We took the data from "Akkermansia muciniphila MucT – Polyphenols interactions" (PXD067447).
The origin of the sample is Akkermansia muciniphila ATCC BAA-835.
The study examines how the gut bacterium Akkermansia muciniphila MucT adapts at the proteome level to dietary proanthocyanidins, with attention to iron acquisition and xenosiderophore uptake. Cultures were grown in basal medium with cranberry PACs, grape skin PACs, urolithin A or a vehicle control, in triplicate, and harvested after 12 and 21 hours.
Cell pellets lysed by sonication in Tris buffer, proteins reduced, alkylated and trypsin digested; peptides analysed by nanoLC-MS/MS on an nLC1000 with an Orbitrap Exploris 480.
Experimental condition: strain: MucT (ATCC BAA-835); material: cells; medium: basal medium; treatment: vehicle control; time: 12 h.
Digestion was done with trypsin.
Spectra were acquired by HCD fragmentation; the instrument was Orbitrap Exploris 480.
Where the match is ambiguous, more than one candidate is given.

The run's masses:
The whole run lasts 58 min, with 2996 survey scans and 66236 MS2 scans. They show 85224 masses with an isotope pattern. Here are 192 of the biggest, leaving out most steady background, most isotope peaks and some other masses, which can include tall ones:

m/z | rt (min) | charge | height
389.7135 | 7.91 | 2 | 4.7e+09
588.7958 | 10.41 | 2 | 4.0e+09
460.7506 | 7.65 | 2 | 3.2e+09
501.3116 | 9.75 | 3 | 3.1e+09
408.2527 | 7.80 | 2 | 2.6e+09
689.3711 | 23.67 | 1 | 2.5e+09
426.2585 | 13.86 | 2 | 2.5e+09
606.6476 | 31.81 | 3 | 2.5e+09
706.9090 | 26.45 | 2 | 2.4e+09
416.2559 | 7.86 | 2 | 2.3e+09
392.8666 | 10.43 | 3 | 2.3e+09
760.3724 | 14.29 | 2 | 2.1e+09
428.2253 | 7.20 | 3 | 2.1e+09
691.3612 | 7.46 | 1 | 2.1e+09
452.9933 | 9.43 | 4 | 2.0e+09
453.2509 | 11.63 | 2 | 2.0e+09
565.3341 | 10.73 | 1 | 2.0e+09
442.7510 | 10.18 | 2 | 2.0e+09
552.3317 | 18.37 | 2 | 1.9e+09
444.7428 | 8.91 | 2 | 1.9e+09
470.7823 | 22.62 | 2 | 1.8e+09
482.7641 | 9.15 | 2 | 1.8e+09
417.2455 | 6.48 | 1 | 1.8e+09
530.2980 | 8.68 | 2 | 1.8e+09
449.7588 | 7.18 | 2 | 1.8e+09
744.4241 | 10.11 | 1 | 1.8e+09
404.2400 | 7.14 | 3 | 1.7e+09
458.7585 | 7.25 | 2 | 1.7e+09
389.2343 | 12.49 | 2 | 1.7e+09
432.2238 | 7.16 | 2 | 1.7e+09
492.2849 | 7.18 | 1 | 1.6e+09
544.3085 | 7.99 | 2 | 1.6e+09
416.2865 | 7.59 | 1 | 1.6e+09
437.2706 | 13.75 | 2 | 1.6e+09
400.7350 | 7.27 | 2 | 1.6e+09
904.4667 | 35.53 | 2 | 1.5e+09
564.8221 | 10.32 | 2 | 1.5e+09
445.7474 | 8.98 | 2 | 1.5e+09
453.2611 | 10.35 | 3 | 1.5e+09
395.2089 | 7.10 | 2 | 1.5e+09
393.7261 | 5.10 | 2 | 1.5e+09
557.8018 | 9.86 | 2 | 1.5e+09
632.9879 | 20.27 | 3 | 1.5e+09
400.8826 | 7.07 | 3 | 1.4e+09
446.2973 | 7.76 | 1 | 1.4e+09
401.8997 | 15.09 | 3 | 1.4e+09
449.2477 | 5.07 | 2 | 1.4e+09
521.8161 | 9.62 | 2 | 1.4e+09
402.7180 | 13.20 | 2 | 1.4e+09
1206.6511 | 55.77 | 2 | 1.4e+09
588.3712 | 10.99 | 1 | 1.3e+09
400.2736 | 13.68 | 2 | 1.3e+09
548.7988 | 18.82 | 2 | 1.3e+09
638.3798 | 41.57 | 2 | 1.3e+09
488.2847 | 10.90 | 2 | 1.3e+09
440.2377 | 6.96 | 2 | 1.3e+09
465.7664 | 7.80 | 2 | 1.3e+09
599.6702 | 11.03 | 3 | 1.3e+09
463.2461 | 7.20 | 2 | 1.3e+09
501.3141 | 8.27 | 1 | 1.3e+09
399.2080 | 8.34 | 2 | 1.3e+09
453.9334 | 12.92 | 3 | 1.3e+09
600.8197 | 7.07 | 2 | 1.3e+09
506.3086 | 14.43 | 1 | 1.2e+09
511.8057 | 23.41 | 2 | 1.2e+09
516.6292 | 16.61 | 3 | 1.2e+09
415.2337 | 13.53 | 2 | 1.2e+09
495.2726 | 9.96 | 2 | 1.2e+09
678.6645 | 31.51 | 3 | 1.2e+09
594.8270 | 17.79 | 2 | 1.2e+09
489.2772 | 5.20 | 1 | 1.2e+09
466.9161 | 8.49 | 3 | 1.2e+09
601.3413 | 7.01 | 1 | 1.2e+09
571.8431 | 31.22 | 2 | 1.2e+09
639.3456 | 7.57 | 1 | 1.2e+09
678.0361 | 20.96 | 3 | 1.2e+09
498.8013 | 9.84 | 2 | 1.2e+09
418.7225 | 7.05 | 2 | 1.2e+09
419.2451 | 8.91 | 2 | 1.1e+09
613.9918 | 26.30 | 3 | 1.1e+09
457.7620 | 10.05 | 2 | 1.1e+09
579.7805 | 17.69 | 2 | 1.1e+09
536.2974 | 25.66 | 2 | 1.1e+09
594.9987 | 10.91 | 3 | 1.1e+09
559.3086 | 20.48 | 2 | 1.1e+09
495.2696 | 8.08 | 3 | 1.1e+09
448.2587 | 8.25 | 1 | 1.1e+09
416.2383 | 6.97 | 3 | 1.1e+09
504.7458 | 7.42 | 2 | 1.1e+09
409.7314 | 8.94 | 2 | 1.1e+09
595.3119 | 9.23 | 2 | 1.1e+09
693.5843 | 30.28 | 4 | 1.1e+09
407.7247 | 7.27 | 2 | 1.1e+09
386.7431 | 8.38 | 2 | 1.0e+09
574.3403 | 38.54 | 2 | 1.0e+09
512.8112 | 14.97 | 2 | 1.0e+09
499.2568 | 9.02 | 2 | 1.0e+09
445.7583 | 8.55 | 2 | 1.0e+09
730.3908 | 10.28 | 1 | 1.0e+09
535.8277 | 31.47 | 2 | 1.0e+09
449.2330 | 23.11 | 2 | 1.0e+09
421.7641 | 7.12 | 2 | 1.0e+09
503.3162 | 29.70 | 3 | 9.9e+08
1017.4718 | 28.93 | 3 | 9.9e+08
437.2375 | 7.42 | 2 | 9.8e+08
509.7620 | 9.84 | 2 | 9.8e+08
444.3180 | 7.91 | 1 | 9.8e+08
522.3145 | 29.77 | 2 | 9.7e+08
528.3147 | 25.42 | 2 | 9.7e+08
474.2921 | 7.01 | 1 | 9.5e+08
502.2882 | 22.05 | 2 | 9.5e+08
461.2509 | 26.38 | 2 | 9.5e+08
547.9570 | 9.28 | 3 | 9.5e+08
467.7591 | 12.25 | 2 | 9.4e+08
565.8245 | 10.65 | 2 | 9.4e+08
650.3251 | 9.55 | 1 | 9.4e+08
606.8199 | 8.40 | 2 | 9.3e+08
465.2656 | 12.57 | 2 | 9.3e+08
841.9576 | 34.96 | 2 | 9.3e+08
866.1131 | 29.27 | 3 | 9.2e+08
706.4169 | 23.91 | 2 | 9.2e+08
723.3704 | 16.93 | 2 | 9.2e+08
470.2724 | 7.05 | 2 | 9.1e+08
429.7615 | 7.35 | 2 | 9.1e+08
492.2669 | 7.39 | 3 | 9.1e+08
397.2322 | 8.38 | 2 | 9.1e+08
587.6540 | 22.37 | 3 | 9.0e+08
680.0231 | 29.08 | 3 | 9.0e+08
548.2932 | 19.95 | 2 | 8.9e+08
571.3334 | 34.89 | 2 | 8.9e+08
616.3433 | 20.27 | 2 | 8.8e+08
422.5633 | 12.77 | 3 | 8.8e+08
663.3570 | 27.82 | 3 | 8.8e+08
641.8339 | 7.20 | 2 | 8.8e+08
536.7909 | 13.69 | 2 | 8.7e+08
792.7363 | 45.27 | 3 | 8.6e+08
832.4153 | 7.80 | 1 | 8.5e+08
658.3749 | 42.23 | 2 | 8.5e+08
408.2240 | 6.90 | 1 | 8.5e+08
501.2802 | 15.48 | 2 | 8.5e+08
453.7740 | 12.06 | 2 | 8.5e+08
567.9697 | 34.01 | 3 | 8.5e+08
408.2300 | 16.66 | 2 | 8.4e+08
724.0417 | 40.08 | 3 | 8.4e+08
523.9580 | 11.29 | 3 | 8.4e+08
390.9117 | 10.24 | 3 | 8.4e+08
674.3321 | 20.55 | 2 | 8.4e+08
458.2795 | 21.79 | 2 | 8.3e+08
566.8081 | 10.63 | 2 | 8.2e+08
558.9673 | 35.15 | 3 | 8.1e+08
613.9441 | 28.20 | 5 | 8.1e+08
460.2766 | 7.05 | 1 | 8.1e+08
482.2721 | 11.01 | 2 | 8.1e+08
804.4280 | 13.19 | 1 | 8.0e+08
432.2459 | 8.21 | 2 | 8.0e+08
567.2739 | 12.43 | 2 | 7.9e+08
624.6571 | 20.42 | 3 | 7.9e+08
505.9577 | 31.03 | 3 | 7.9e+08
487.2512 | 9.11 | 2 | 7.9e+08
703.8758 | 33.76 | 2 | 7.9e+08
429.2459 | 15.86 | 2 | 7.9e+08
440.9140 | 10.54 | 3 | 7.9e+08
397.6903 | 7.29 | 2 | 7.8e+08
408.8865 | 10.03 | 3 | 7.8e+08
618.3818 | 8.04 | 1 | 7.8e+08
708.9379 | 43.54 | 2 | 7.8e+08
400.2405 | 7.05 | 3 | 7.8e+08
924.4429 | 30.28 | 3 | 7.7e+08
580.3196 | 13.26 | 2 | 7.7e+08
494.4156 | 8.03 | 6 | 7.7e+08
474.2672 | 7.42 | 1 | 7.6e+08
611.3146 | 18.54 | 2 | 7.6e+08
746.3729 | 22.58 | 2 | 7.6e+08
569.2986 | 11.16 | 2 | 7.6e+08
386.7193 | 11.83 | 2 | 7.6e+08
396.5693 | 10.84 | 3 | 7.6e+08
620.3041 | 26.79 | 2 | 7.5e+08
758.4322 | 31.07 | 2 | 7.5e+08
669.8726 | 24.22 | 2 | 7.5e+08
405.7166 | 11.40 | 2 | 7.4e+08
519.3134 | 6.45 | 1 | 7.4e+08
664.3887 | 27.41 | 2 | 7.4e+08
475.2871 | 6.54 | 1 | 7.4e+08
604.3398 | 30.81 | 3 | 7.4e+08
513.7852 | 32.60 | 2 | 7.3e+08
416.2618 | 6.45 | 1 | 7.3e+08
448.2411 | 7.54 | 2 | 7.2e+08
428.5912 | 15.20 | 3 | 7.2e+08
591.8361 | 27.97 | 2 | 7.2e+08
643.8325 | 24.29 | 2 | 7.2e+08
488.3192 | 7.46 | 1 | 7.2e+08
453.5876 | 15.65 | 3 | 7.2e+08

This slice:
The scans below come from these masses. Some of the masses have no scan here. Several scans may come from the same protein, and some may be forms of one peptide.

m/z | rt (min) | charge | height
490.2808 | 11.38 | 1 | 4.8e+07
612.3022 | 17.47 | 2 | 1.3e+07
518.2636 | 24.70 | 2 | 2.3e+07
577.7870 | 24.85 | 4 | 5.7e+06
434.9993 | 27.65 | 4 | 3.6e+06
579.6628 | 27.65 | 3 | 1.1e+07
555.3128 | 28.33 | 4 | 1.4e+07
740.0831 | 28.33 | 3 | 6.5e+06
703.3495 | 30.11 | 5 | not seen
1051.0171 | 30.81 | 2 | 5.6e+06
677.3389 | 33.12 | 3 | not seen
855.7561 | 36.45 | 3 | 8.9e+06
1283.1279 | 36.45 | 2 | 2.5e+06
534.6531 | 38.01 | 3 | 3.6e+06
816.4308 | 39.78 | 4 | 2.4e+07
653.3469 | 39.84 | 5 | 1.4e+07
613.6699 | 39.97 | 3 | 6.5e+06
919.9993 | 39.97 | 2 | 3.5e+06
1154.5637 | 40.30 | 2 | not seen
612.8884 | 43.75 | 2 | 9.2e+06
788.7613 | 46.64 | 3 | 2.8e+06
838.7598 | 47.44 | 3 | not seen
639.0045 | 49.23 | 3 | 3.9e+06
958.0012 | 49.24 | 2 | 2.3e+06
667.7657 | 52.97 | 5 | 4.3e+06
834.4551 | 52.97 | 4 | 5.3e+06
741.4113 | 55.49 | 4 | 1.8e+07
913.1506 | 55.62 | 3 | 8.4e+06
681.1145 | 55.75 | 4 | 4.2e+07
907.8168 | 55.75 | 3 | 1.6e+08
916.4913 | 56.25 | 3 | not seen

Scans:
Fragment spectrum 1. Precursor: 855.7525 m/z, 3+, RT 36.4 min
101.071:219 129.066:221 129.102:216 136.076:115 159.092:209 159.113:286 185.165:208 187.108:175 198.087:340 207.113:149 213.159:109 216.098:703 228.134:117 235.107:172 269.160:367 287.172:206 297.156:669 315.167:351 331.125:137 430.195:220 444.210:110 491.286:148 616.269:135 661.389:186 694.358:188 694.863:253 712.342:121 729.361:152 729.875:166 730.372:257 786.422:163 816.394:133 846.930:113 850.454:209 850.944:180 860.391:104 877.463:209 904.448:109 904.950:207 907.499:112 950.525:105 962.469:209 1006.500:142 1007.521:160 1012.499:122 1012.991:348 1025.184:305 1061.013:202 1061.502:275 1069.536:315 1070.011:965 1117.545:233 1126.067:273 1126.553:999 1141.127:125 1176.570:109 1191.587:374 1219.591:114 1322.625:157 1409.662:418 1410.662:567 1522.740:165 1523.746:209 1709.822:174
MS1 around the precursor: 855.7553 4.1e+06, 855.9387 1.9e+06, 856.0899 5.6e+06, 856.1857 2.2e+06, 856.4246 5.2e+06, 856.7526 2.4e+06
Suggested sequence: GASVINTDVWLSMGQESEGLSKEK - very high
Source protein: Ornithine carbamoyltransferase (arcB, B2UML6)
Assigned peaks: y4 491.286, y6 661.389, y8 877.463, y9 1006.500, y11 1191.587, y12 1322.625, y13 1409.662, y14 1522.740, y16 2+ 904.448, b2 129.066, b3 216.098, b4 315.167, y1-H2O 129.102, y10-NH3 1117.545, b3-H2O 198.087, b4-H2O 297.156, a2 101.071, a4 287.172, int(NTD) 331.125, int(NTDV) 430.195, int(INTD) 444.210, W immonium 159.092, y16 2+ isotope 904.950, y13 isotope 1410.662, y14 isotope 1523.746

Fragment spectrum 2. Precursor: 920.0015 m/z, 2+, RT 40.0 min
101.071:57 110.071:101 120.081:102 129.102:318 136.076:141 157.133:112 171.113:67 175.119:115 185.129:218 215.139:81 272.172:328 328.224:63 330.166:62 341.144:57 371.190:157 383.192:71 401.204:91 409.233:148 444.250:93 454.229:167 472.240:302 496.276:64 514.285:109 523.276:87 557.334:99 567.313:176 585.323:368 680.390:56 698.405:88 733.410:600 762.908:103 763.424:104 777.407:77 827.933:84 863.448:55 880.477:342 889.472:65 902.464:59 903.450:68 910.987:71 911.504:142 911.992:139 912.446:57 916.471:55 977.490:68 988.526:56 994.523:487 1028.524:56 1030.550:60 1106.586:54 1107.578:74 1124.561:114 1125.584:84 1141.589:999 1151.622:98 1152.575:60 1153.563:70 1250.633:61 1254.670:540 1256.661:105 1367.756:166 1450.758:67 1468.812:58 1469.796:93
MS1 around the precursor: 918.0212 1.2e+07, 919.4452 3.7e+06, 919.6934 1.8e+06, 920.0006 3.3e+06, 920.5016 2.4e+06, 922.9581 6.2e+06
Suggested sequence: LAADTLIFNFPLNHPR - very high
Source protein: Uncharacterized protein (Amuc_0940, B2UQN7)
Assigned peaks: y1 175.119, y2 272.172, y3 409.233, y4 523.276, y6 733.410, y7 880.477, y8 994.523, y9 1141.589, y10 1254.670, y11 1367.756, y12 1468.812, y14 2+ 827.933, y15 2+ 863.448, b2 185.129, b4 371.190, b5 472.240, b6 585.323, b7 698.405, b10 1106.586, y8-NH3 977.490, y9-NH3 1124.561, b5-H2O 454.229, b6-H2O 567.313, b7-H2O 680.390, a2 157.133, p-H2O 2+ 910.987, int(TL) 215.139, int(TLI) 328.224, int(DTL) 330.166, int(ADTL) 401.204, H immonium 110.071, F immonium 120.081

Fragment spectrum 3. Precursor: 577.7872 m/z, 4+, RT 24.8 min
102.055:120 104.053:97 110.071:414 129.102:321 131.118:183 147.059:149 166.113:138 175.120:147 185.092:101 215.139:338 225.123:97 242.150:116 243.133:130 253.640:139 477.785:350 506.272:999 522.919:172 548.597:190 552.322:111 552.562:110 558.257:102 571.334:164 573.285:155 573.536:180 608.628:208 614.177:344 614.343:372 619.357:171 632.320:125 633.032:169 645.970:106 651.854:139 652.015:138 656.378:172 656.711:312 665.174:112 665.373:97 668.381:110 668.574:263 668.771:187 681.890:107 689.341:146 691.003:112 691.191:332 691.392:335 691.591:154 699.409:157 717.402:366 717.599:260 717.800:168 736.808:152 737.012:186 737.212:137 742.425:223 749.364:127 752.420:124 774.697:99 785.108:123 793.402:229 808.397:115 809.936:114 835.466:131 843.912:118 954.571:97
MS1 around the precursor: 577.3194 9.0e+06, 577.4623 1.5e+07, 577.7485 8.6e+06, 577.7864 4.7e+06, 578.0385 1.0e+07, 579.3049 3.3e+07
Suggested sequence: ELLEHAASGHSVFHC[Propionamide]LPAYR - low
Source protein: Ornithine carbamoyltransferase (arcB, B2UML6), if the peptide is right
Assigned peaks: y1 175.120, y4 506.272, y4 2+ 253.640, y5 619.357, y6 793.402, y10 2+ 632.320, y14 2+ 808.397, y15 2+ 843.912, y16 3+ 608.628, y18 3+ 689.341, b2 243.133, b2-H2O 225.123, b14-H2O 2+ 749.364, a1 102.055, a2 215.139, p-H2O 4+ 573.285, p-NH3 4+ 573.536, H immonium 110.071

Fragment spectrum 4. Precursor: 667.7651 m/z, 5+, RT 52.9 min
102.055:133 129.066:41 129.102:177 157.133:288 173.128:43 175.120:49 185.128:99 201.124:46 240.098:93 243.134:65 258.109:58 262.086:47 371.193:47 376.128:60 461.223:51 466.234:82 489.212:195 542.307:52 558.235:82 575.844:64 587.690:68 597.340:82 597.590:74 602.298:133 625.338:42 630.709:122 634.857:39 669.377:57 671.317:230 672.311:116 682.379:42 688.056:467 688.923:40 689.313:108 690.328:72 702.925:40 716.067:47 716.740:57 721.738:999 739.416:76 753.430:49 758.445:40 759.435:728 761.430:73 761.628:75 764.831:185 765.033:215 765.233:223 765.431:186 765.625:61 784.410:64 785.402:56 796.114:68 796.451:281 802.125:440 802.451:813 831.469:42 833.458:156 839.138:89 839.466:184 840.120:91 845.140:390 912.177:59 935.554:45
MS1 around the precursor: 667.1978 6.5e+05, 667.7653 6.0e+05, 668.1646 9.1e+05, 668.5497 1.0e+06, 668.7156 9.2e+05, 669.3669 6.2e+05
Suggested sequence: M[Oxidation]NNLLSIEQLTGDEIRDLLALGHRLKAER - very high
Source protein: Ornithine carbamoyltransferase (arcB, B2UML6)
Assigned peaks: y1 175.120, y10 2+ 575.844, y12 2+ 688.923, y15 3+ 587.690, y16 3+ 630.709, y18 3+ 688.056, y19 3+ 721.738, y20 3+ 759.435, y21 3+ 802.125, y22 3+ 845.140, b2 262.086, b3 376.128, b4 489.212, b5 602.298, b6-H2O 671.317, b6-NH3 672.311, b7-H2O 784.410, int(LA-CO) 157.133, int(LS-CO) 173.128, int(LA) 185.128, int(LS) 201.124, int(EQ-H2O) 240.098, int(IE) 243.134, int(EQ) 258.109, int(IEQ) 371.193, E immonium 102.055

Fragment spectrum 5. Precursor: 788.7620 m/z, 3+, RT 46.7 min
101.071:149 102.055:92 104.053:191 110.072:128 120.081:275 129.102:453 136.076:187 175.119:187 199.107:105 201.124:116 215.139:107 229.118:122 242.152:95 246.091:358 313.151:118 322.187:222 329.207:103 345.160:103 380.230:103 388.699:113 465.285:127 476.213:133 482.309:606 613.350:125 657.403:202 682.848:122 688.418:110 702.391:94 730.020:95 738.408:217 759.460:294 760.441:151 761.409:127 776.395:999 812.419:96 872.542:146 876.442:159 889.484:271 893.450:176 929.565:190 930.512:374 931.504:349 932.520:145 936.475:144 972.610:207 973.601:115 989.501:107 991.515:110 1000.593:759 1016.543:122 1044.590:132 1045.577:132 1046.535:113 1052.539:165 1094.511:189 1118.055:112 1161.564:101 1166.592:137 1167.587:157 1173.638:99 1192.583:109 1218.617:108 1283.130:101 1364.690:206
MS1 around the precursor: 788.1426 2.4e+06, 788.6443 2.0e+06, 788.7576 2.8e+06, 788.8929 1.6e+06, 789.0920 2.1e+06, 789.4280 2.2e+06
Suggested sequence: RLGFTLAIGAPTNYLPLEDFR - very high
Source protein: Ornithine carbamoyltransferase (arcB, B2UML6)
Assigned peaks: y1 175.119, y2 322.187, y6 776.395, y6 2+ 388.699, y7 889.484, y8 1052.539, y9 1166.592, y11 1364.690, y11 2+ 682.848, b6 688.418, b7 759.460, b7 2+ 380.230, b8 872.542, b9 929.565, b9 2+ 465.285, b10 1000.593, b14 2+ 738.408, int(PT) 199.107, int(TL) 215.139, int(AIG) 242.152, int(PTN) 313.151, int(PTNY) 476.213, E immonium 102.055, F immonium 120.081, Y immonium 136.076, y9 isotope 1167.587

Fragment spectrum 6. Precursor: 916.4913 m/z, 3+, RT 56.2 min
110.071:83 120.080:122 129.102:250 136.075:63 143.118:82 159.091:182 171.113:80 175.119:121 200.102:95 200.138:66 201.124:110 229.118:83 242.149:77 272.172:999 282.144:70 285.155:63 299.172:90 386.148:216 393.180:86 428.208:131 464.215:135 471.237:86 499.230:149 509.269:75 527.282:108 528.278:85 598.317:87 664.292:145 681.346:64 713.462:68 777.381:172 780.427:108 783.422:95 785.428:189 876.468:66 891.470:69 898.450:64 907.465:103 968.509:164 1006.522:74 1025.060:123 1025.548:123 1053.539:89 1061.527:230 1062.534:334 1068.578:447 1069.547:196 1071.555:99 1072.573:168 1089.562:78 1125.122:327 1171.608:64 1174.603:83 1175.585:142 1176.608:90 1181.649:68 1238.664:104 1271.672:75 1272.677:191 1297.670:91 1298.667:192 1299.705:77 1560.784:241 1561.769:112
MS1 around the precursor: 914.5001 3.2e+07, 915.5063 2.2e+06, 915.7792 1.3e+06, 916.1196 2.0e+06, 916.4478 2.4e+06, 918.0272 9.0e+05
Suggested sequence: [Delta:H(2)C(2)]-MNNLLSIEQLTGDEIRDLLALGHR - very low
Source protein: Ornithine carbamoyltransferase (arcB, B2UML6), if the peptide is right
Assigned peaks: y1 175.119, y14 2+ 783.422, y17 2+ 968.509, y18 2+ 1025.060, y19 2+ 1068.578, y20 2+ 1125.122, y21 2+ 1181.649, y22 2+ 1238.664, b3 386.148, b4 499.230, b9 1069.547, b6-H2O 681.346, b19-NH3 2+ 1089.562, a4 471.237, int(ALG) 242.149, H immonium 110.071

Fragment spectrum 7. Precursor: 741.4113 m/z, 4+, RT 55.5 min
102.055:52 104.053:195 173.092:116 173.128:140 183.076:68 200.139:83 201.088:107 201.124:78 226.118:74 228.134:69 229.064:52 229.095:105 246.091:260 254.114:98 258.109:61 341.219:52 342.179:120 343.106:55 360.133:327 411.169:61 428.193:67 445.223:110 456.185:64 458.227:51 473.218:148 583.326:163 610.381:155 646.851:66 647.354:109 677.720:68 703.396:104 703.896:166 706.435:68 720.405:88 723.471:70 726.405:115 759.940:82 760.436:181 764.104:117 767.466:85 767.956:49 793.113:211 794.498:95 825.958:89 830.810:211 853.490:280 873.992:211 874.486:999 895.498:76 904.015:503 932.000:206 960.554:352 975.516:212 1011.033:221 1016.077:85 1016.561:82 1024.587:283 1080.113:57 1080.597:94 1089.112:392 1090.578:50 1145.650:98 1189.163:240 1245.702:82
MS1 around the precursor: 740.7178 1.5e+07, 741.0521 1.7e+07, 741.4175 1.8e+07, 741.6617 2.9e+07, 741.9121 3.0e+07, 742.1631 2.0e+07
Suggested sequence: MNNLLSIEQLTGDEIRDLLALGHRLK - very high
Source protein: Ornithine carbamoyltransferase (arcB, B2UML6)
Assigned peaks: y5 610.381, y6 723.471, y7 794.498, y13 2+ 767.466, y15 2+ 853.490, y16 2+ 904.015, y17 2+ 960.554, y18 2+ 1024.587, y19 2+ 1089.112, y19 3+ 726.405, y20 2+ 1145.650, y20 3+ 764.104, y21 2+ 1189.163, y21 3+ 793.113, y22 2+ 1245.702, y22 3+ 830.810, b2 246.091, b3 360.133, b4 473.218, y3-NH3 2+ 200.139, y6-NH3 706.435, y16-NH3 2+ 895.498, y18-NH3 2+ 1016.077, y19-H2O 2+ 1080.113, y19-NH3 2+ 1080.597, b2-NH3 229.064, b3-NH3 343.106, b4-NH3 456.185, a4 445.223, int(LS-CO) 173.128, int(LS) 201.124, int(NL) 228.134, int(NN) 229.095, int(EQ) 258.109, int(NLL) 341.219, int(NNL) 342.179, int(SIEQ) 458.227, E immonium 102.055, M immonium 104.053

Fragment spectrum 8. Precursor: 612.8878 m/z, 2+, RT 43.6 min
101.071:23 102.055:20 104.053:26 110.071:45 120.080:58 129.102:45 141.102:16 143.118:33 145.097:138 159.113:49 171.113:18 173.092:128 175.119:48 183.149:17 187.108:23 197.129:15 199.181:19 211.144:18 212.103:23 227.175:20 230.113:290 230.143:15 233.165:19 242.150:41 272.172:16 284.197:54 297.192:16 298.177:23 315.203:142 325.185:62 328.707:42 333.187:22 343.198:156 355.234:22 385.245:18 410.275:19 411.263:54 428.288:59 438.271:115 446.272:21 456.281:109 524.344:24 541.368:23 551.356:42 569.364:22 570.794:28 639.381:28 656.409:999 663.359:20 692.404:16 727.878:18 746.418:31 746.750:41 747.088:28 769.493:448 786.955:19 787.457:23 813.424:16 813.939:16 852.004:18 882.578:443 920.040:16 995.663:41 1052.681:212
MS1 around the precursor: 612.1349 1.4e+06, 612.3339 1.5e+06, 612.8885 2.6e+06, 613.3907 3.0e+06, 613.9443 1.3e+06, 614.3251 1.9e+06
Suggested sequence: TAGLLLPLLSAR - very high
Source protein: Uncharacterized protein (Amuc_0940, B2UQN7)
Assigned peaks: y1 175.119, y3 333.187, y4 446.272, y6 656.409, y6 2+ 328.707, y7 769.493, y7 2+ 385.245, y8 882.578, y9 995.663, y10 1052.681, b2 173.092, b3 230.113, b4 343.198, b5 456.281, b6 569.364, y6-NH3 639.381, b3-H2O 212.103, b4-H2O 325.185, b5-H2O 438.271, b6-H2O 551.356, a2 145.097, a4 315.203, a5 428.288, a6 541.368, int(GL-CO) 143.118, int(GL) 171.113, int(LP-CO) 183.149, int(LL-CO) 199.181, int(LP) 211.144, int(LL) 227.175, int(AGL) 242.150, int(GLL) 284.197, int(AGLL) 355.234

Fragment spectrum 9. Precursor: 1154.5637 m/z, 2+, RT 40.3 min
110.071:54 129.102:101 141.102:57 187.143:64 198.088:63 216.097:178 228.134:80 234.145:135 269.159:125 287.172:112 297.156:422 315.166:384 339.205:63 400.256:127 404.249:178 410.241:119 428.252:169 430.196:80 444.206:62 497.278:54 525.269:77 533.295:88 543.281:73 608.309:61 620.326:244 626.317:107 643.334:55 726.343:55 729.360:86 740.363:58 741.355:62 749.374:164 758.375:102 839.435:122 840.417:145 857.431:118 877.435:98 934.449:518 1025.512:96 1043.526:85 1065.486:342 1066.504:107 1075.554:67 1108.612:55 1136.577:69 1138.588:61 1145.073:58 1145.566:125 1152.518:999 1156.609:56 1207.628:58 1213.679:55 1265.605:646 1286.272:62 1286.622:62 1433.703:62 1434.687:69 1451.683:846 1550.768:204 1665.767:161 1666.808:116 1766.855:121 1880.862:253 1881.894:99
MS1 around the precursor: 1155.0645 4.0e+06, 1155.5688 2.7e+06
Compared with scan 1, this peptide measures about 257.12 Da lighter. The peaks in common include scan 1's b3 and b4. Moved by the same mass: scan 1's y8 to 620.326 (y6 here), y9 to 749.374 (y7 here), y11 to 934.449 (y9 here), y12 to 1065.486 (y10 here), y13 to 1152.518 (y11 here).
Suggested sequence: GASVINTDVWLSMGQESEGLSK - very high
Source protein: Ornithine carbamoyltransferase (arcB, B2UML6)
Assigned peaks: y2 234.145, y4 404.249, y5 533.295, y6 620.326, y7 749.374, y8 877.435, y9 934.449, y10 1065.486, y11 1152.518, y12 1265.605, y13 1451.683, y13 2+ 726.343, y14 1550.768, y15 1665.767, y16 1766.855, y17 1880.862, b3 216.097, b4 315.166, b5 428.252, b7 643.334, b8 758.375, b9 857.431, b10 1043.526, b11 1156.609, y1-H2O 129.102, b3-H2O 198.088, b4-H2O 297.156, b5-H2O 410.241, b6-NH3 525.269, b7-NH3 626.317, b8-H2O 740.363, b8-NH3 741.355, b9-H2O 839.435, b9-NH3 840.417, b10-H2O 1025.512, b11-H2O 1138.588, a4 287.172, a5 400.256, p-H2O 2+ 1145.566, int(IN) 228.134, int(NTDV) 430.196, int(INTD) 444.206

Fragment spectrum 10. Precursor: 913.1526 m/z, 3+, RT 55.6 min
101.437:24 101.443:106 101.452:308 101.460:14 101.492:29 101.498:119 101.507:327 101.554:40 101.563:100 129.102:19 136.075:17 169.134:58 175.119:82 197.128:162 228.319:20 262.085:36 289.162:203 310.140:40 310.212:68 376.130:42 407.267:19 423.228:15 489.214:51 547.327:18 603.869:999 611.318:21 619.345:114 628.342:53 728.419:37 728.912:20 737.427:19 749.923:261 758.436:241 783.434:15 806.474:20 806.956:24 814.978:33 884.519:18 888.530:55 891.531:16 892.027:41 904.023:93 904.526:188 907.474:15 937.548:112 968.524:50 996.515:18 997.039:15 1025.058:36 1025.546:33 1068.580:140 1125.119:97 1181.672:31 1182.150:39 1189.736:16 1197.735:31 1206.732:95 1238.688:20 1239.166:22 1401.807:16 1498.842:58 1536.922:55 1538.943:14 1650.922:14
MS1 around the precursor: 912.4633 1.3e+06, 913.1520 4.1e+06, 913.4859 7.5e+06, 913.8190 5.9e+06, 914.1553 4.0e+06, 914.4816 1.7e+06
Against scan 4, this peptide measures about 597.35 Da lighter. The peaks in common include that scan's b2, b3, b4 and y1.
Suggested sequence: M[Oxidation]NNLLSIEQLTGDEIRDLLALGHR - high
Source protein: Ornithine carbamoyltransferase (arcB, B2UML6)
Assigned peaks: y1 175.119, y14 2+ 783.434, y17 2+ 968.524, y18 2+ 1025.058, y19 2+ 1068.580, y20 2+ 1125.119, y21 2+ 1181.672, y22 2+ 1238.688, b2 262.085, b3 376.130, b4 489.214, p-NH3 3+ 907.474

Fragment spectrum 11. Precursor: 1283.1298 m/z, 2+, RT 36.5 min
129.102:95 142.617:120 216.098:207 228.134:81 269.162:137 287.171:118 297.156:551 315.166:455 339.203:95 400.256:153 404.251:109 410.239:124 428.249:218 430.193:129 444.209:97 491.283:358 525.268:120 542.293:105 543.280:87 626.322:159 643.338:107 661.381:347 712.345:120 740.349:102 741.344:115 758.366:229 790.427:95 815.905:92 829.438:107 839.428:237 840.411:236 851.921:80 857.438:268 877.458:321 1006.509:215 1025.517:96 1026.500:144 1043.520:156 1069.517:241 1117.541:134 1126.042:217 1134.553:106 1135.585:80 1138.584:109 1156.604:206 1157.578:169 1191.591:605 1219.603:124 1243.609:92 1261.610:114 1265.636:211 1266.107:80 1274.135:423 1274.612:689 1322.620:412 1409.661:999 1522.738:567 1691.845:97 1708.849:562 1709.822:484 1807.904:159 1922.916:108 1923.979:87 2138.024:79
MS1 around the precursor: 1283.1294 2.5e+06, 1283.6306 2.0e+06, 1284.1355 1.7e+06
The same neutral mass as scan 1, in a different charge state and at about the same time. Shared peaks include that scan's y4, y6, y8, y9, y11, y12, y13 and y14.
Suggested sequence: GASVINTDVWLSMGQESEGLSKEK - very high
Source protein: Ornithine carbamoyltransferase (arcB, B2UML6)
Assigned peaks: y3 404.251, y4 491.283, y6 661.381, y7 790.427, y8 877.458, y9 1006.509, y10 1134.553, y11 1191.591, y12 1322.620, y13 1409.661, y14 1522.738, y15 1708.849, y16 1807.904, y17 1922.916, y19 2138.024, y19 2+ 1069.517, y20 2+ 1126.042, b3 216.098, b4 315.166, b5 428.249, b6 542.293, b7 643.338, b8 758.366, b9 857.438, b10 1043.520, b11 1156.604, b12 1243.609, y1-H2O 129.102, y10-NH3 1117.541, b4-H2O 297.156, b5-H2O 410.239, b6-NH3 525.268, b7-NH3 626.322, b8-H2O 740.349, b8-NH3 741.344, b9-H2O 839.428, b9-NH3 840.411, b10-H2O 1025.517, b10-NH3 1026.500, b11-H2O 1138.584, a4 287.171, a5 400.256, a9 829.438, p-H2O 2+ 1274.135, p-NH3 2+ 1274.612, int(IN) 228.134, int(NTDV) 430.193, int(INTD) 444.209

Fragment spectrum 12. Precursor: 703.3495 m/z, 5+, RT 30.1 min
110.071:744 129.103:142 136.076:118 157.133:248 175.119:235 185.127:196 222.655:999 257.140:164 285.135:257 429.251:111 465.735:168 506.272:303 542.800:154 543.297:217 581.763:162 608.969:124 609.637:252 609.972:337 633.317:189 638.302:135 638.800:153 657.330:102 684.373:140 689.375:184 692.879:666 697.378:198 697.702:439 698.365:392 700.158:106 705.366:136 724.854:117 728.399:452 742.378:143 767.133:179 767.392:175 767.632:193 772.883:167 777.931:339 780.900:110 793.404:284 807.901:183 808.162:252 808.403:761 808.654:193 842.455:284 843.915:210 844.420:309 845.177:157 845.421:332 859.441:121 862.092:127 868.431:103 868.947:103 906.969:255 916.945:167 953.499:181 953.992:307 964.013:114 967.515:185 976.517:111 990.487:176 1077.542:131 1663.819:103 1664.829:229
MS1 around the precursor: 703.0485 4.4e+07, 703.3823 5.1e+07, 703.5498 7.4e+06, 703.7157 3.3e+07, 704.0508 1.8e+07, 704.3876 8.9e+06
Suggested sequence: HFYPYQVNRELLEHAASGHSVFHC[Propionamide]LPAYR - low
Source protein: Ornithine carbamoyltransferase (arcB, B2UML6), if the peptide is right
Assigned peaks: y1 175.119, y4 506.272, y6 793.404, y7 2+ 465.735, y8 1077.542, y13 2+ 772.883, y14 2+ 808.403, y15 2+ 843.915, b2 285.135, b12 2+ 780.900, b13 2+ 845.421, b14 3+ 609.637, b15 3+ 633.317, a2 257.140, H immonium 110.071, Y immonium 136.076, b14 3+ isotope 609.972, y15 2+ isotope 844.420

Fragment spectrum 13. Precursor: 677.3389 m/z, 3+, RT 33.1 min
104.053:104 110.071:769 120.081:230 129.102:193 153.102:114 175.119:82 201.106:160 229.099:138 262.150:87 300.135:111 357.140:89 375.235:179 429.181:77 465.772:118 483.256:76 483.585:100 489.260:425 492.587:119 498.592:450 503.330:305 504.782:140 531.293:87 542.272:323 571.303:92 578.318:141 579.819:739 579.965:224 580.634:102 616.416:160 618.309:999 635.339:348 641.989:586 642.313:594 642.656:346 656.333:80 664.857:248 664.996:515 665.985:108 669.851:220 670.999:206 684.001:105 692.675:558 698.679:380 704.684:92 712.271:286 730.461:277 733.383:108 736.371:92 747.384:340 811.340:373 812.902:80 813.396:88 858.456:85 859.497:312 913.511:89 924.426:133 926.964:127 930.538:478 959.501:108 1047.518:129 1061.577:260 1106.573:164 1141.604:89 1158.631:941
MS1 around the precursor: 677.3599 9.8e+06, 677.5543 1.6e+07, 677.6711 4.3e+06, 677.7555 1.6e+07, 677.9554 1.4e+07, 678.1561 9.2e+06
Suggested sequence: HLDCENVIFTTDPVEAVK - high
Source protein: Ornithine carbamoyltransferase (arcB, B2UML6)
Assigned peaks: y8 858.456, y9 959.501, y10 1106.573, b6 712.271, b7 811.340, b8 924.426, y1-H2O 129.102, H immonium 110.071, F immonium 120.081
Likely co-fragmented peptide: RVERGEAPLFNSHMLDASTLPMAENLKLSR, 5+, precursor 677.35. Ions: y1 175.119, y2 262.150, y3 375.235, y4 503.330, y5 616.416, y6 730.461, y7 859.497, y8 930.538, y9 1061.577, y10 1158.631

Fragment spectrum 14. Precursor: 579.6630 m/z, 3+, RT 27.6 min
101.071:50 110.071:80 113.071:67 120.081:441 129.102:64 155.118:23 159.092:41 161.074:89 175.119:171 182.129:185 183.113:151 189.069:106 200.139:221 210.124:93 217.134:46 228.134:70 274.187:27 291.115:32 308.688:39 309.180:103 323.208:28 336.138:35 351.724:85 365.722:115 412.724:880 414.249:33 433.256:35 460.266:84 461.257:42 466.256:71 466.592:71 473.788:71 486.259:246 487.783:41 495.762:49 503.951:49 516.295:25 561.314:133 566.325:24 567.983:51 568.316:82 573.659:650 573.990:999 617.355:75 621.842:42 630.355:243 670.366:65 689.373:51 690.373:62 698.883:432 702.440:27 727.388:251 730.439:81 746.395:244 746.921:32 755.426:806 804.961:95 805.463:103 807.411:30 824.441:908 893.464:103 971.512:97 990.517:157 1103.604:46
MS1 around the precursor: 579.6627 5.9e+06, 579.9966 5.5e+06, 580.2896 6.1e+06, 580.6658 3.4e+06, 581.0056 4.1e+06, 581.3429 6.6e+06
Suggested sequence: QVLHRLPFGQTWVR - very high
Source protein: Uncharacterized protein (Amuc_0940, B2UQN7)
Assigned peaks: y1 175.119, y2 274.187, y3 460.266, y4 561.314, y5 689.373, y6 746.395, y7 893.464, y8 990.517, y8 2+ 495.762, y9 1103.604, y10 2+ 630.355, y11 2+ 698.883, y11 3+ 466.256, y12 2+ 755.426, y12 3+ 503.951, y13 2+ 804.961, b2 228.134, y10-NH3 2+ 621.842, y11-NH3 2+ 690.373, b2-H2O 210.124, b3-H2O 323.208, b5-NH3 617.355, b5-H2O 2+ 308.688, b5-NH3 2+ 309.180, b6-NH3 730.439, b6-NH3 2+ 365.722, b7-NH3 2+ 414.249, b8-NH3 2+ 487.783, b9-NH3 2+ 516.295, a1 101.071, a2 200.139, p-H2O 3+ 573.659, p-NH3 3+ 573.990, H immonium 110.071, F immonium 120.081, W immonium 159.092, y11 3+ isotope 466.592, y13 2+ isotope 805.463

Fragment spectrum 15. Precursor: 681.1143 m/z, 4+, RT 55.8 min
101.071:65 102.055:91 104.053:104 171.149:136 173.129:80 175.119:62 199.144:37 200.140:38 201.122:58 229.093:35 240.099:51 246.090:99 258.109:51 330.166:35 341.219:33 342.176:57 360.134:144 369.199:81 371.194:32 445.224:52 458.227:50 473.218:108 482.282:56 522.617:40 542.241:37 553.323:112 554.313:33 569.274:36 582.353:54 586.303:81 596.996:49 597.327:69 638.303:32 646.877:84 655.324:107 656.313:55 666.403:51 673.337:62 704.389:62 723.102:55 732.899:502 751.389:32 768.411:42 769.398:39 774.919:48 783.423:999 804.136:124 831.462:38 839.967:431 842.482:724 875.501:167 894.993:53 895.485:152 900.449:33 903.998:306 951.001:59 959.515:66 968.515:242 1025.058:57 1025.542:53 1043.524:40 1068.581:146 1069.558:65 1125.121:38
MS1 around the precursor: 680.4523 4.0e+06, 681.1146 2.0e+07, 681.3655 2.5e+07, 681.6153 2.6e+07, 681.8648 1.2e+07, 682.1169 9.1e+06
Compared with scan 10, the neutral mass is about 16.01 Da lighter. Recurring here: that scan's y1, y14 2+, y17 2+, y18 2+, y19 2+ and y20 2+. Shifted by that mass: scan 10's b4 to 473.218.
Suggested sequence: MNNLLSIEQLTGDEIRDLLALGHR - very high
Source protein: Ornithine carbamoyltransferase (arcB, B2UML6)
Assigned peaks: y1 175.119, y3 369.199, y4 482.282, y5 553.323, y6 666.403, y10 2+ 582.353, y11 2+ 646.877, y12 2+ 704.389, y13 2+ 732.899, y14 2+ 783.423, y14 3+ 522.617, y15 2+ 839.967, y16 2+ 903.998, y17 2+ 968.515, y18 2+ 1025.058, y19 2+ 1068.581, y20 2+ 1125.121, b2 246.090, b3 360.134, b4 473.218, b5 586.303, b6 673.337, b9 1043.524, y14-NH3 2+ 774.919, y15-NH3 2+ 831.462, y16-H2O 2+ 894.993, y16-NH3 2+ 895.485, y17-H2O 2+ 959.515, b5-NH3 569.274, b6-H2O 655.324, b6-NH3 656.313, b7-H2O 768.411, b7-NH3 769.398, a4 445.224, int(LS-CO) 173.129, int(LS) 201.122, int(NN) 229.093, int(EQ-H2O) 240.099, int(EQ) 258.109, int(SIE) 330.166, int(NLL) 341.219, int(NNL) 342.176, int(IEQ) 371.194, int(SIEQ) 458.227, Q immonium 101.071, E immonium 102.055, M immonium 104.053

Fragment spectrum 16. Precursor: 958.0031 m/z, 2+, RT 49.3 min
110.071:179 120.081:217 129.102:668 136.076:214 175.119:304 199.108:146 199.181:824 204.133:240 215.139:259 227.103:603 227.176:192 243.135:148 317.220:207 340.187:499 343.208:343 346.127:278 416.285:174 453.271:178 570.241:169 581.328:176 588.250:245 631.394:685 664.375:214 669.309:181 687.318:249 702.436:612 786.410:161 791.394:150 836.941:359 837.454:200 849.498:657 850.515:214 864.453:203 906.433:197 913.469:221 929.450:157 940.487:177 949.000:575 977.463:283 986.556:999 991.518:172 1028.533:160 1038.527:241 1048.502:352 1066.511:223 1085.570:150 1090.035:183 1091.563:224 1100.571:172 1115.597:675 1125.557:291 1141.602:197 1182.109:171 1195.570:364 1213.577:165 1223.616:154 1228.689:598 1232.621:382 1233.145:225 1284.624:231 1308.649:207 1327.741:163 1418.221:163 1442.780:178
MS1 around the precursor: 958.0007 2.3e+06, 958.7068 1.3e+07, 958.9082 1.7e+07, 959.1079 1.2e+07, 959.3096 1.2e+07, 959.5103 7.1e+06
Suggested sequence: EITEDVLEHFAPVIFR - very high
Source protein: Ornithine carbamoyltransferase (arcB, B2UML6)
Assigned peaks: y1 175.119, y5 631.394, y6 702.436, y7 849.498, y8 986.556, y9 1115.597, y10 1228.689, y11 1327.741, y11 2+ 664.375, y12 1442.780, y13 2+ 786.410, y14 2+ 836.941, b2 243.135, b5 588.250, b6 687.318, b8 929.450, b9 1066.511, b10 1213.577, b11 1284.624, b5-H2O 570.241, b6-H2O 669.309, b9-H2O 1048.502, b10-H2O 1195.570, a2 215.139, p-H2O 2+ 949.000, int(TED) 346.127, H immonium 110.071, F immonium 120.081

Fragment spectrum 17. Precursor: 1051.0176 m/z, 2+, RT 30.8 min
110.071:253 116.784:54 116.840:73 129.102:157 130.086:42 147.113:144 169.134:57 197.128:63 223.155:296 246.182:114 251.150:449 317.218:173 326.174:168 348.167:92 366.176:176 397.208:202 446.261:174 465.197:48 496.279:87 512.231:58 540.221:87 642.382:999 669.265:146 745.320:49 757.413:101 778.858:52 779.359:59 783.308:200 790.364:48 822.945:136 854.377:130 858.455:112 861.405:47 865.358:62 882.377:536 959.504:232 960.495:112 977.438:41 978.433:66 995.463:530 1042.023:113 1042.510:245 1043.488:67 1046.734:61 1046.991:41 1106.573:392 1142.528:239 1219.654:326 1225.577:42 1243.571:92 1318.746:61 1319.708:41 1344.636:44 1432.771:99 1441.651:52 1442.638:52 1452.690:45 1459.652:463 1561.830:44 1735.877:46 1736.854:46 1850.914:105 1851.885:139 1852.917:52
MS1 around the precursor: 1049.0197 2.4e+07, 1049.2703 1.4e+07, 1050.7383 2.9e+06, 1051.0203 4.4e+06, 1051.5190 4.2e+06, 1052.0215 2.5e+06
Compared with scan 13, this peptide measures about 71.03 Da heavier. Recurring here: that scan's y8, y9 and y10. Moved by the same mass: scan 13's b6 to 783.308, b7 to 882.377, b8 to 995.463.
Suggested sequence: HLDC[Propionamide]ENVIFTTDPVEAVK - high
Source protein: Ornithine carbamoyltransferase (arcB, B2UML6)
Assigned peaks: y1 147.113, y2 246.182, y3 317.218, y4 446.261, y6 642.382, y7 757.413, y8 858.455, y9 959.504, y10 1106.573, y11 1219.654, y13 1432.771, b2 251.150, b3 366.176, b4 540.221, b5 669.265, b6 783.308, b7 882.377, b8 995.463, b9 1142.528, b10 1243.571, b11 1344.636, b12 1459.652, b13 2+ 778.858, y1-H2O 129.102, y1-NH3 130.086, b3-H2O 348.167, b7-NH3 865.358, b8-NH3 978.433, b10-H2O 1225.577, b12-H2O 1441.651, b12-NH3 1442.638, a2 223.155, a4 512.231, a7 854.377, p-H2O 2+ 1042.023, p-NH3 2+ 1042.510, int(PV-CO) 169.134, int(PV) 197.128, int(PVE) 326.174, int(PVEA) 397.208, int(FTTD) 465.197, int(PVEAV) 496.279, H immonium 110.071, b13 2+ isotope 779.359

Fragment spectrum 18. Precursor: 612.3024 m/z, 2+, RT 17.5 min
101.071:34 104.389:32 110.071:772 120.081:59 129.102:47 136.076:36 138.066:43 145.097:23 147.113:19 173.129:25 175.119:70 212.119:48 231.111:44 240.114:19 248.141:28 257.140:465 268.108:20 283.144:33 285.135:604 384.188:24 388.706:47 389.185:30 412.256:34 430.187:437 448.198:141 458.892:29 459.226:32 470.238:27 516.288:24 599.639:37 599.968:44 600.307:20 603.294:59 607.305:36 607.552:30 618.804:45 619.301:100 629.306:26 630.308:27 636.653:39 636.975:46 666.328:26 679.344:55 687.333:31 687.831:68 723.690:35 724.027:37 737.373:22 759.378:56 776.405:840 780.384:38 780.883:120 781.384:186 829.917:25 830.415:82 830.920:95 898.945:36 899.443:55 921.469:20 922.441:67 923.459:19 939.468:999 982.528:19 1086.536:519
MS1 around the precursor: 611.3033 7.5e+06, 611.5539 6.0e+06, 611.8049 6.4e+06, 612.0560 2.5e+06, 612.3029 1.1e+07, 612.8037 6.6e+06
Suggested sequence: HFYPYQVNR - very high
Source protein: Ornithine carbamoyltransferase (arcB, B2UML6)
Assigned peaks: y1 175.119, y4 516.288, y6 776.405, y6 2+ 388.706, y7 939.468, y7 2+ 470.238, y8 1086.536, b2 285.135, b3 448.198, y6-NH3 759.378, y7-NH3 922.441, b3-H2O 430.187, a2 257.140, p-H2O 2+ 603.294, int(PYQ) 389.185, Q immonium 101.071, H immonium 110.071, F immonium 120.081, Y immonium 136.076

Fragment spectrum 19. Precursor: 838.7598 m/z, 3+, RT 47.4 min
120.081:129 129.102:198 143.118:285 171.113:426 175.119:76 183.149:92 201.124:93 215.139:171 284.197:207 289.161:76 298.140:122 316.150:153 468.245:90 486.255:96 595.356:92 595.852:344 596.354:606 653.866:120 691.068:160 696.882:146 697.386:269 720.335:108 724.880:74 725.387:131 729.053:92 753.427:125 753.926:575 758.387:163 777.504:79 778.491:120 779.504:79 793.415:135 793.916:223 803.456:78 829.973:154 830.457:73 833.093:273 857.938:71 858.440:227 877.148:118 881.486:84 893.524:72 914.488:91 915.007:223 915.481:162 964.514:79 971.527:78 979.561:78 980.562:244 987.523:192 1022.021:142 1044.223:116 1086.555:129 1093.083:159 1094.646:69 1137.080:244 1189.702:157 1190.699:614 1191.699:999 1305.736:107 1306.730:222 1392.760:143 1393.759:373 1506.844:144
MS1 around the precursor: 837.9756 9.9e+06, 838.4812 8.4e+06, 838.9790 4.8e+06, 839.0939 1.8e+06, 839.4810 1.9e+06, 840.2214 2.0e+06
Suggested sequence: EITEDVLEHFAPVIFREAENR - high
Source protein: Ornithine carbamoyltransferase (arcB, B2UML6)
Assigned peaks: y1 175.119, y2 289.161, y12 2+ 724.880, y13 2+ 793.415, y14 2+ 857.938, y15 2+ 914.488, a2 215.139, p-NH3 3+ 833.093, F immonium 120.081, y13 2+ isotope 793.916
Likely co-fragmented peptide: AVLSDPISDFLTRLK, 2+, precursor 837.98. Ions: b2 171.113, b3 284.197, b5 486.255, y8 979.561, y10 1189.702

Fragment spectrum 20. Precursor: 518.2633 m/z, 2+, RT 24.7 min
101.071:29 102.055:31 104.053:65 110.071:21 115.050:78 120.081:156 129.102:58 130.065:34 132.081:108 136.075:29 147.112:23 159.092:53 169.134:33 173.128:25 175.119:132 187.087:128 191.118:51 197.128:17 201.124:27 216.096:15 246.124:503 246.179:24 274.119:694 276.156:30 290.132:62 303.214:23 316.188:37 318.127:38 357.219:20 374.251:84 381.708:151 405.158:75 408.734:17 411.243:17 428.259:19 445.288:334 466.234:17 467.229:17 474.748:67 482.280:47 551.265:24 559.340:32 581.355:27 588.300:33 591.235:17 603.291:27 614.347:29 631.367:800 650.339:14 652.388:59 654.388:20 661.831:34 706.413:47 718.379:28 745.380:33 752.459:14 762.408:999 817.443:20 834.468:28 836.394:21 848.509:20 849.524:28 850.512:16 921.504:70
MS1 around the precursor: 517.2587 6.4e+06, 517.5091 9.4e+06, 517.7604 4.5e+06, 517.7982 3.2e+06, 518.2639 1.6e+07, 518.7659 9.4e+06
Suggested sequence: SWMWAAKR - very high
Source protein: Ornithine carbamoyltransferase (arcB, B2UML6)
Assigned peaks: y1 175.119, y2 303.214, y3 374.251, y4 445.288, y5 631.367, y5 2+ 316.188, y6 762.408, y6 2+ 381.708, y7 2+ 474.748, b2 274.119, b3 405.158, b4 591.235, y4-NH3 428.259, y6-NH3 745.380, y7-NH3 2+ 466.234, a2 246.124, int(WM-CO) 290.132, int(WM) 318.127, M immonium 104.053, W immonium 159.092
Likely co-fragmented peptide: AFEEHSPSGFEPVAVAVHR, 4+, precursor 517.26. Ions: y3 411.243, y4 482.280, y5 581.355, y6 652.388, y8 848.509

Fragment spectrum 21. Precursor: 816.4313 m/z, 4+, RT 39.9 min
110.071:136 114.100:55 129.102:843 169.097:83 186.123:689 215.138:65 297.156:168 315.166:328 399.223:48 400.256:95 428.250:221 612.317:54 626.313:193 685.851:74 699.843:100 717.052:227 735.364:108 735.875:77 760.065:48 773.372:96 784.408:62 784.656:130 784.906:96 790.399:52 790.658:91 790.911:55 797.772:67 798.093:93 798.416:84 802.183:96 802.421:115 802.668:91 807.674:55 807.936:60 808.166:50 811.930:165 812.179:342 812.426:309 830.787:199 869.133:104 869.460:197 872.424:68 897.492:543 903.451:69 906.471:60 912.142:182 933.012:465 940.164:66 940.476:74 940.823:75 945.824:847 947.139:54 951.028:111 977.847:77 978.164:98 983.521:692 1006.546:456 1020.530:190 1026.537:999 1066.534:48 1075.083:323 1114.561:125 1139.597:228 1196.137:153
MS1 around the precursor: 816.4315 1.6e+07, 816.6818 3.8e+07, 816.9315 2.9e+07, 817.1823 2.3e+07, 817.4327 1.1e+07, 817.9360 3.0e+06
Suggested sequence: GKEITEDVLEHFAPVIFREAENRVHAQK - high
Source protein: Ornithine carbamoyltransferase (arcB, B2UML6)
Assigned peaks: y15 2+ 897.492, y16 2+ 933.012, y17 2+ 1006.546, y18 2+ 1075.083, y18 3+ 717.052, y19 2+ 1139.597, y19 3+ 760.065, y20 2+ 1196.137, y20 3+ 797.772, y21 3+ 830.787, y22 3+ 869.133, y23 3+ 912.142, y24 3+ 945.824, y25 3+ 983.521, y26 3+ 1026.537, b2 186.123, b3 315.166, b4 428.250, b7 773.372, b8 872.424, b10 1114.561, b11 2+ 626.313, b12 2+ 699.843, b13 2+ 735.364, y1-H2O 129.102, y13-NH3 2+ 790.911, b2-NH3 169.097, b3-H2O 297.156, a4 400.256, p-H2O 4+ 811.930, p-NH3 4+ 812.179, int(IT) 215.138, H immonium 110.071, p-NH3 4+ isotope 812.426, y22 3+ isotope 869.460

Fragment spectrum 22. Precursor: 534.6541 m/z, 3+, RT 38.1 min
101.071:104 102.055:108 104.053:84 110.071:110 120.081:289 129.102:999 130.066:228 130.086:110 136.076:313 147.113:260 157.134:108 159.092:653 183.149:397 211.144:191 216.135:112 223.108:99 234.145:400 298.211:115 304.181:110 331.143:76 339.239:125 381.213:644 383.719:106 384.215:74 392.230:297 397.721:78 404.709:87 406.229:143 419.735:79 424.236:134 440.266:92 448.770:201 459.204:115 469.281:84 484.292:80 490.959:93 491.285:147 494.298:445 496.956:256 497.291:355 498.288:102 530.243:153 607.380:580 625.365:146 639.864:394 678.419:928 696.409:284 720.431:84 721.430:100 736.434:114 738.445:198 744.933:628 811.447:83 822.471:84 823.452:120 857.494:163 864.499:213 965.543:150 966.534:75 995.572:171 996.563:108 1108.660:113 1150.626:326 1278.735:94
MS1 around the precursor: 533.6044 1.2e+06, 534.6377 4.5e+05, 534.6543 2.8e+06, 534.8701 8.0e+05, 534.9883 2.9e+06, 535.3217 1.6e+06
Suggested sequence: LPLKGQTWALIFSK - very high
Source protein: Ornithine carbamoyltransferase (arcB, B2UML6)
Assigned peaks: y1 147.113, y2 234.145, y3 381.213, y4 494.298, y5 607.380, y6 678.419, y7 864.499, y8 965.543, y10 1150.626, y11 2+ 639.864, y12 2+ 696.409, y13 2+ 744.933, y13 3+ 496.956, b2 211.144, b7 738.445, b9 995.572, b9 2+ 498.288, b10 1108.660, y1-H2O 129.102, y1-NH3 130.086, y2-H2O 216.135, y7-NH3 2+ 424.236, b7-NH3 721.430, a2 183.149, int(ALI) 298.211, int(PLK) 339.239, int(WALI) 484.292, int(PLKGQT) 625.365, Q immonium 101.071, F immonium 120.081, W immonium 159.092, y13 3+ isotope 497.291

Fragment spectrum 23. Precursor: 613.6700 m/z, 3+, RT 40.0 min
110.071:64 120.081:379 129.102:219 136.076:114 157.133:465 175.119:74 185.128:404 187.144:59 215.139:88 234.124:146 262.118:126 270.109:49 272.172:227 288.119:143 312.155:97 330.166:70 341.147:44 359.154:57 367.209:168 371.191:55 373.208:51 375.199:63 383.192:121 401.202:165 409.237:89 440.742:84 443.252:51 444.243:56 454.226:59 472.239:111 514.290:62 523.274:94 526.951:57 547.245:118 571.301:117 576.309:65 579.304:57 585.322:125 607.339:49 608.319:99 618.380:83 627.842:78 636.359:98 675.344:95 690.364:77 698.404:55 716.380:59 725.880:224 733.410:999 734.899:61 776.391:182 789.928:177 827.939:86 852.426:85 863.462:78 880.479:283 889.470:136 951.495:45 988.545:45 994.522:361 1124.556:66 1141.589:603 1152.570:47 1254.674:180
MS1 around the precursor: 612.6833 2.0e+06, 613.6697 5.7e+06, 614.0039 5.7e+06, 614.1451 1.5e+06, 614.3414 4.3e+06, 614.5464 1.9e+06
The same neutral mass as scan 2, in a different charge state and at about the same time. Recurring here: scan 2's y4, y6, y7, y8, y9, y10, y14 2+ and y15 2+.
Suggested sequence: LAADTLIFNFPLNHPR - very high
Source protein: Uncharacterized protein (Amuc_0940, B2UQN7)
Assigned peaks: y1 175.119, y2 272.172, y4 523.274, y5 636.359, y6 733.410, y6 2+ 367.209, y7 880.479, y7 2+ 440.742, y8 994.522, y9 1141.589, y9 2+ 571.301, y10 1254.674, y10 2+ 627.842, y12 2+ 734.899, y14 2+ 827.939, y15 2+ 863.462, b2 185.128, b4 371.191, b5 472.239, b6 585.322, b7 698.404, y6-NH3 716.380, y9-NH3 1124.556, b5-H2O 454.226, a2 157.133, a5 444.243, int(TL-CO) 187.144, int(TL) 215.139, int(ADT-H2O) 270.109, int(ADT) 288.119, int(DTL-H2O) 312.155, int(DTL) 330.166, int(AADT) 359.154, int(ADTL) 401.202, int(DTLI) 443.252, H immonium 110.071, F immonium 120.081
Likely co-fragmented peptide: NFKAEVYVLTKEEGGR, 3+, precursor 613.99. Ions: b2 262.118, y5 547.245, y6 675.344, y7 776.391, b7 852.426, y8 889.470, b8 951.495, y9 988.545

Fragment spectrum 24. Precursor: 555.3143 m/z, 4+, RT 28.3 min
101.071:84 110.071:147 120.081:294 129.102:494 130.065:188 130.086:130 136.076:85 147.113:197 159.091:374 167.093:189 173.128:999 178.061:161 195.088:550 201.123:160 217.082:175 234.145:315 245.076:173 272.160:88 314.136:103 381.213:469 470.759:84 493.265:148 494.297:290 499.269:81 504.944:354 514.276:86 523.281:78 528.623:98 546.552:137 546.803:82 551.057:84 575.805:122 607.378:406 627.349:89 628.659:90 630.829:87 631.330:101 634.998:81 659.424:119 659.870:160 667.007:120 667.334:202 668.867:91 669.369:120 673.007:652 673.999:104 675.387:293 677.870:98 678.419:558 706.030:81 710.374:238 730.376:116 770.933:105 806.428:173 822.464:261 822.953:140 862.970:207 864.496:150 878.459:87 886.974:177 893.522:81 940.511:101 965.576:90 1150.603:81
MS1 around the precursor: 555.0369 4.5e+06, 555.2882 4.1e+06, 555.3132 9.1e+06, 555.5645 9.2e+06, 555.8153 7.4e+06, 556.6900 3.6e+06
Compared with scan 22, this peptide measures about 616.29 Da heavier. Shared peaks include scan 22's y1, y2, y3, y4, y5, y6 and y7. Moved by the same mass, divided by the ion's charge: scan 22's b9 2+ to 806.428 (b14 2+ here).
Suggested sequence: GHHERLPLKGQTWALIFSK - very high
Source protein: Ornithine carbamoyltransferase (arcB, B2UML6)
Assigned peaks: y1 147.113, y2 234.145, y3 381.213, y4 494.297, y5 607.378, y6 678.419, y7 864.496, y17 3+ 675.387, b2 195.088, b6 730.376, b8 940.511, b8 2+ 470.759, b11 2+ 627.349, b12 2+ 677.870, b13 3+ 514.276, b14 2+ 806.428, b15 2+ 862.970, y1-H2O 129.102, y1-NH3 130.086, b3-H2O 314.136, b12-H2O 2+ 668.867, a2 167.093, p-NH3 4+ 551.057, Q immonium 101.071, H immonium 110.071, F immonium 120.081, W immonium 159.091, b12-H2O 2+ isotope 669.369

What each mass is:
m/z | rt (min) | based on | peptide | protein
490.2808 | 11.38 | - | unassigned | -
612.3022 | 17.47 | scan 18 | HFYPYQVNR | arcB
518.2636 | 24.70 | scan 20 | SWMWAAKR | arcB
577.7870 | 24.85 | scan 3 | ELLEHAASGHSVFHC[Propionamide]LPAYR (only a guess) | arcB, if the peptide is right
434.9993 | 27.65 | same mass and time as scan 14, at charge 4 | QVLHRLPFGQTWVR | Uncharacterized protein (B2UQN7)
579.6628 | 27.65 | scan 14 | QVLHRLPFGQTWVR | Uncharacterized protein (B2UQN7)
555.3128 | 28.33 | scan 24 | GHHERLPLKGQTWALIFSK | arcB
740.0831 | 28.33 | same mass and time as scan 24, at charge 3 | GHHERLPLKGQTWALIFSK | arcB
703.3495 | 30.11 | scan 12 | HFYPYQVNRELLEHAASGHSVFHC[Propionamide]LPAYR (only a guess) | arcB, if the peptide is right
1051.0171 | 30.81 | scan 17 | HLDC[Propionamide]ENVIFTTDPVEAVK | arcB
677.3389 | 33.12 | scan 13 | HLDCENVIFTTDPVEAVK | arcB
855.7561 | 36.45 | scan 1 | GASVINTDVWLSMGQESEGLSKEK | arcB
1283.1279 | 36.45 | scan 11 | GASVINTDVWLSMGQESEGLSKEK | arcB
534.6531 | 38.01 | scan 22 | LPLKGQTWALIFSK | arcB
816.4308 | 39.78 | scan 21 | GKEITEDVLEHFAPVIFREAENRVHAQK | arcB
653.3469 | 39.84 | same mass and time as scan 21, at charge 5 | GKEITEDVLEHFAPVIFREAENRVHAQK | arcB
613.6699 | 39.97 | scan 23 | LAADTLIFNFPLNHPR | Uncharacterized protein (B2UQN7)
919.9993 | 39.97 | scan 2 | LAADTLIFNFPLNHPR | Uncharacterized protein (B2UQN7)
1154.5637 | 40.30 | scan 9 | GASVINTDVWLSMGQESEGLSK | arcB
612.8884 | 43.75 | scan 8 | TAGLLLPLLSAR | Uncharacterized protein (B2UQN7)
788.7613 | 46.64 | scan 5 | RLGFTLAIGAPTNYLPLEDFR | arcB
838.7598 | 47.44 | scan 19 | EITEDVLEHFAPVIFREAENR | arcB
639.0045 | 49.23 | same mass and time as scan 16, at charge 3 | EITEDVLEHFAPVIFR | arcB
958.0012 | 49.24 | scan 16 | EITEDVLEHFAPVIFR | arcB
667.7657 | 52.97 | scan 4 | M[Oxidation]NNLLSIEQLTGDEIRDLLALGHRLKAER | arcB
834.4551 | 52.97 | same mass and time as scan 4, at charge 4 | M[Oxidation]NNLLSIEQLTGDEIRDLLALGHRLKAER | arcB
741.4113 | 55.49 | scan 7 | MNNLLSIEQLTGDEIRDLLALGHRLK | arcB
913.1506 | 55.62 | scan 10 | M[Oxidation]NNLLSIEQLTGDEIRDLLALGHR | arcB
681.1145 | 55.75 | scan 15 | MNNLLSIEQLTGDEIRDLLALGHR | arcB
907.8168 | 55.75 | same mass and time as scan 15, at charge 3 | MNNLLSIEQLTGDEIRDLLALGHR | arcB
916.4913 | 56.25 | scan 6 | [Delta:H(2)C(2)]-MNNLLSIEQLTGDEIRDLLALGHR (only a guess) | arcB, if the peptide is right

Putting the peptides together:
- Scans 1, 4, 5, 7, 9, 10, 11, 13, 15, 16, 17, 18, 19, 20, 21, 22 and 24: 14 peptides of Ornithine carbamoyltransferase (arcB, B2UML6). These scans cover residues 1-48, 166-193, 195-245 and 266-293 of its 305 residues. Scans 3, 6 and 12 may belong here too.
- Scans 2, 8, 14 and 23: 3 peptides of Uncharacterized protein (Amuc_0940, B2UQN7). These scans cover residues 39-54, 192-205 and 422-433 of its 449 residues.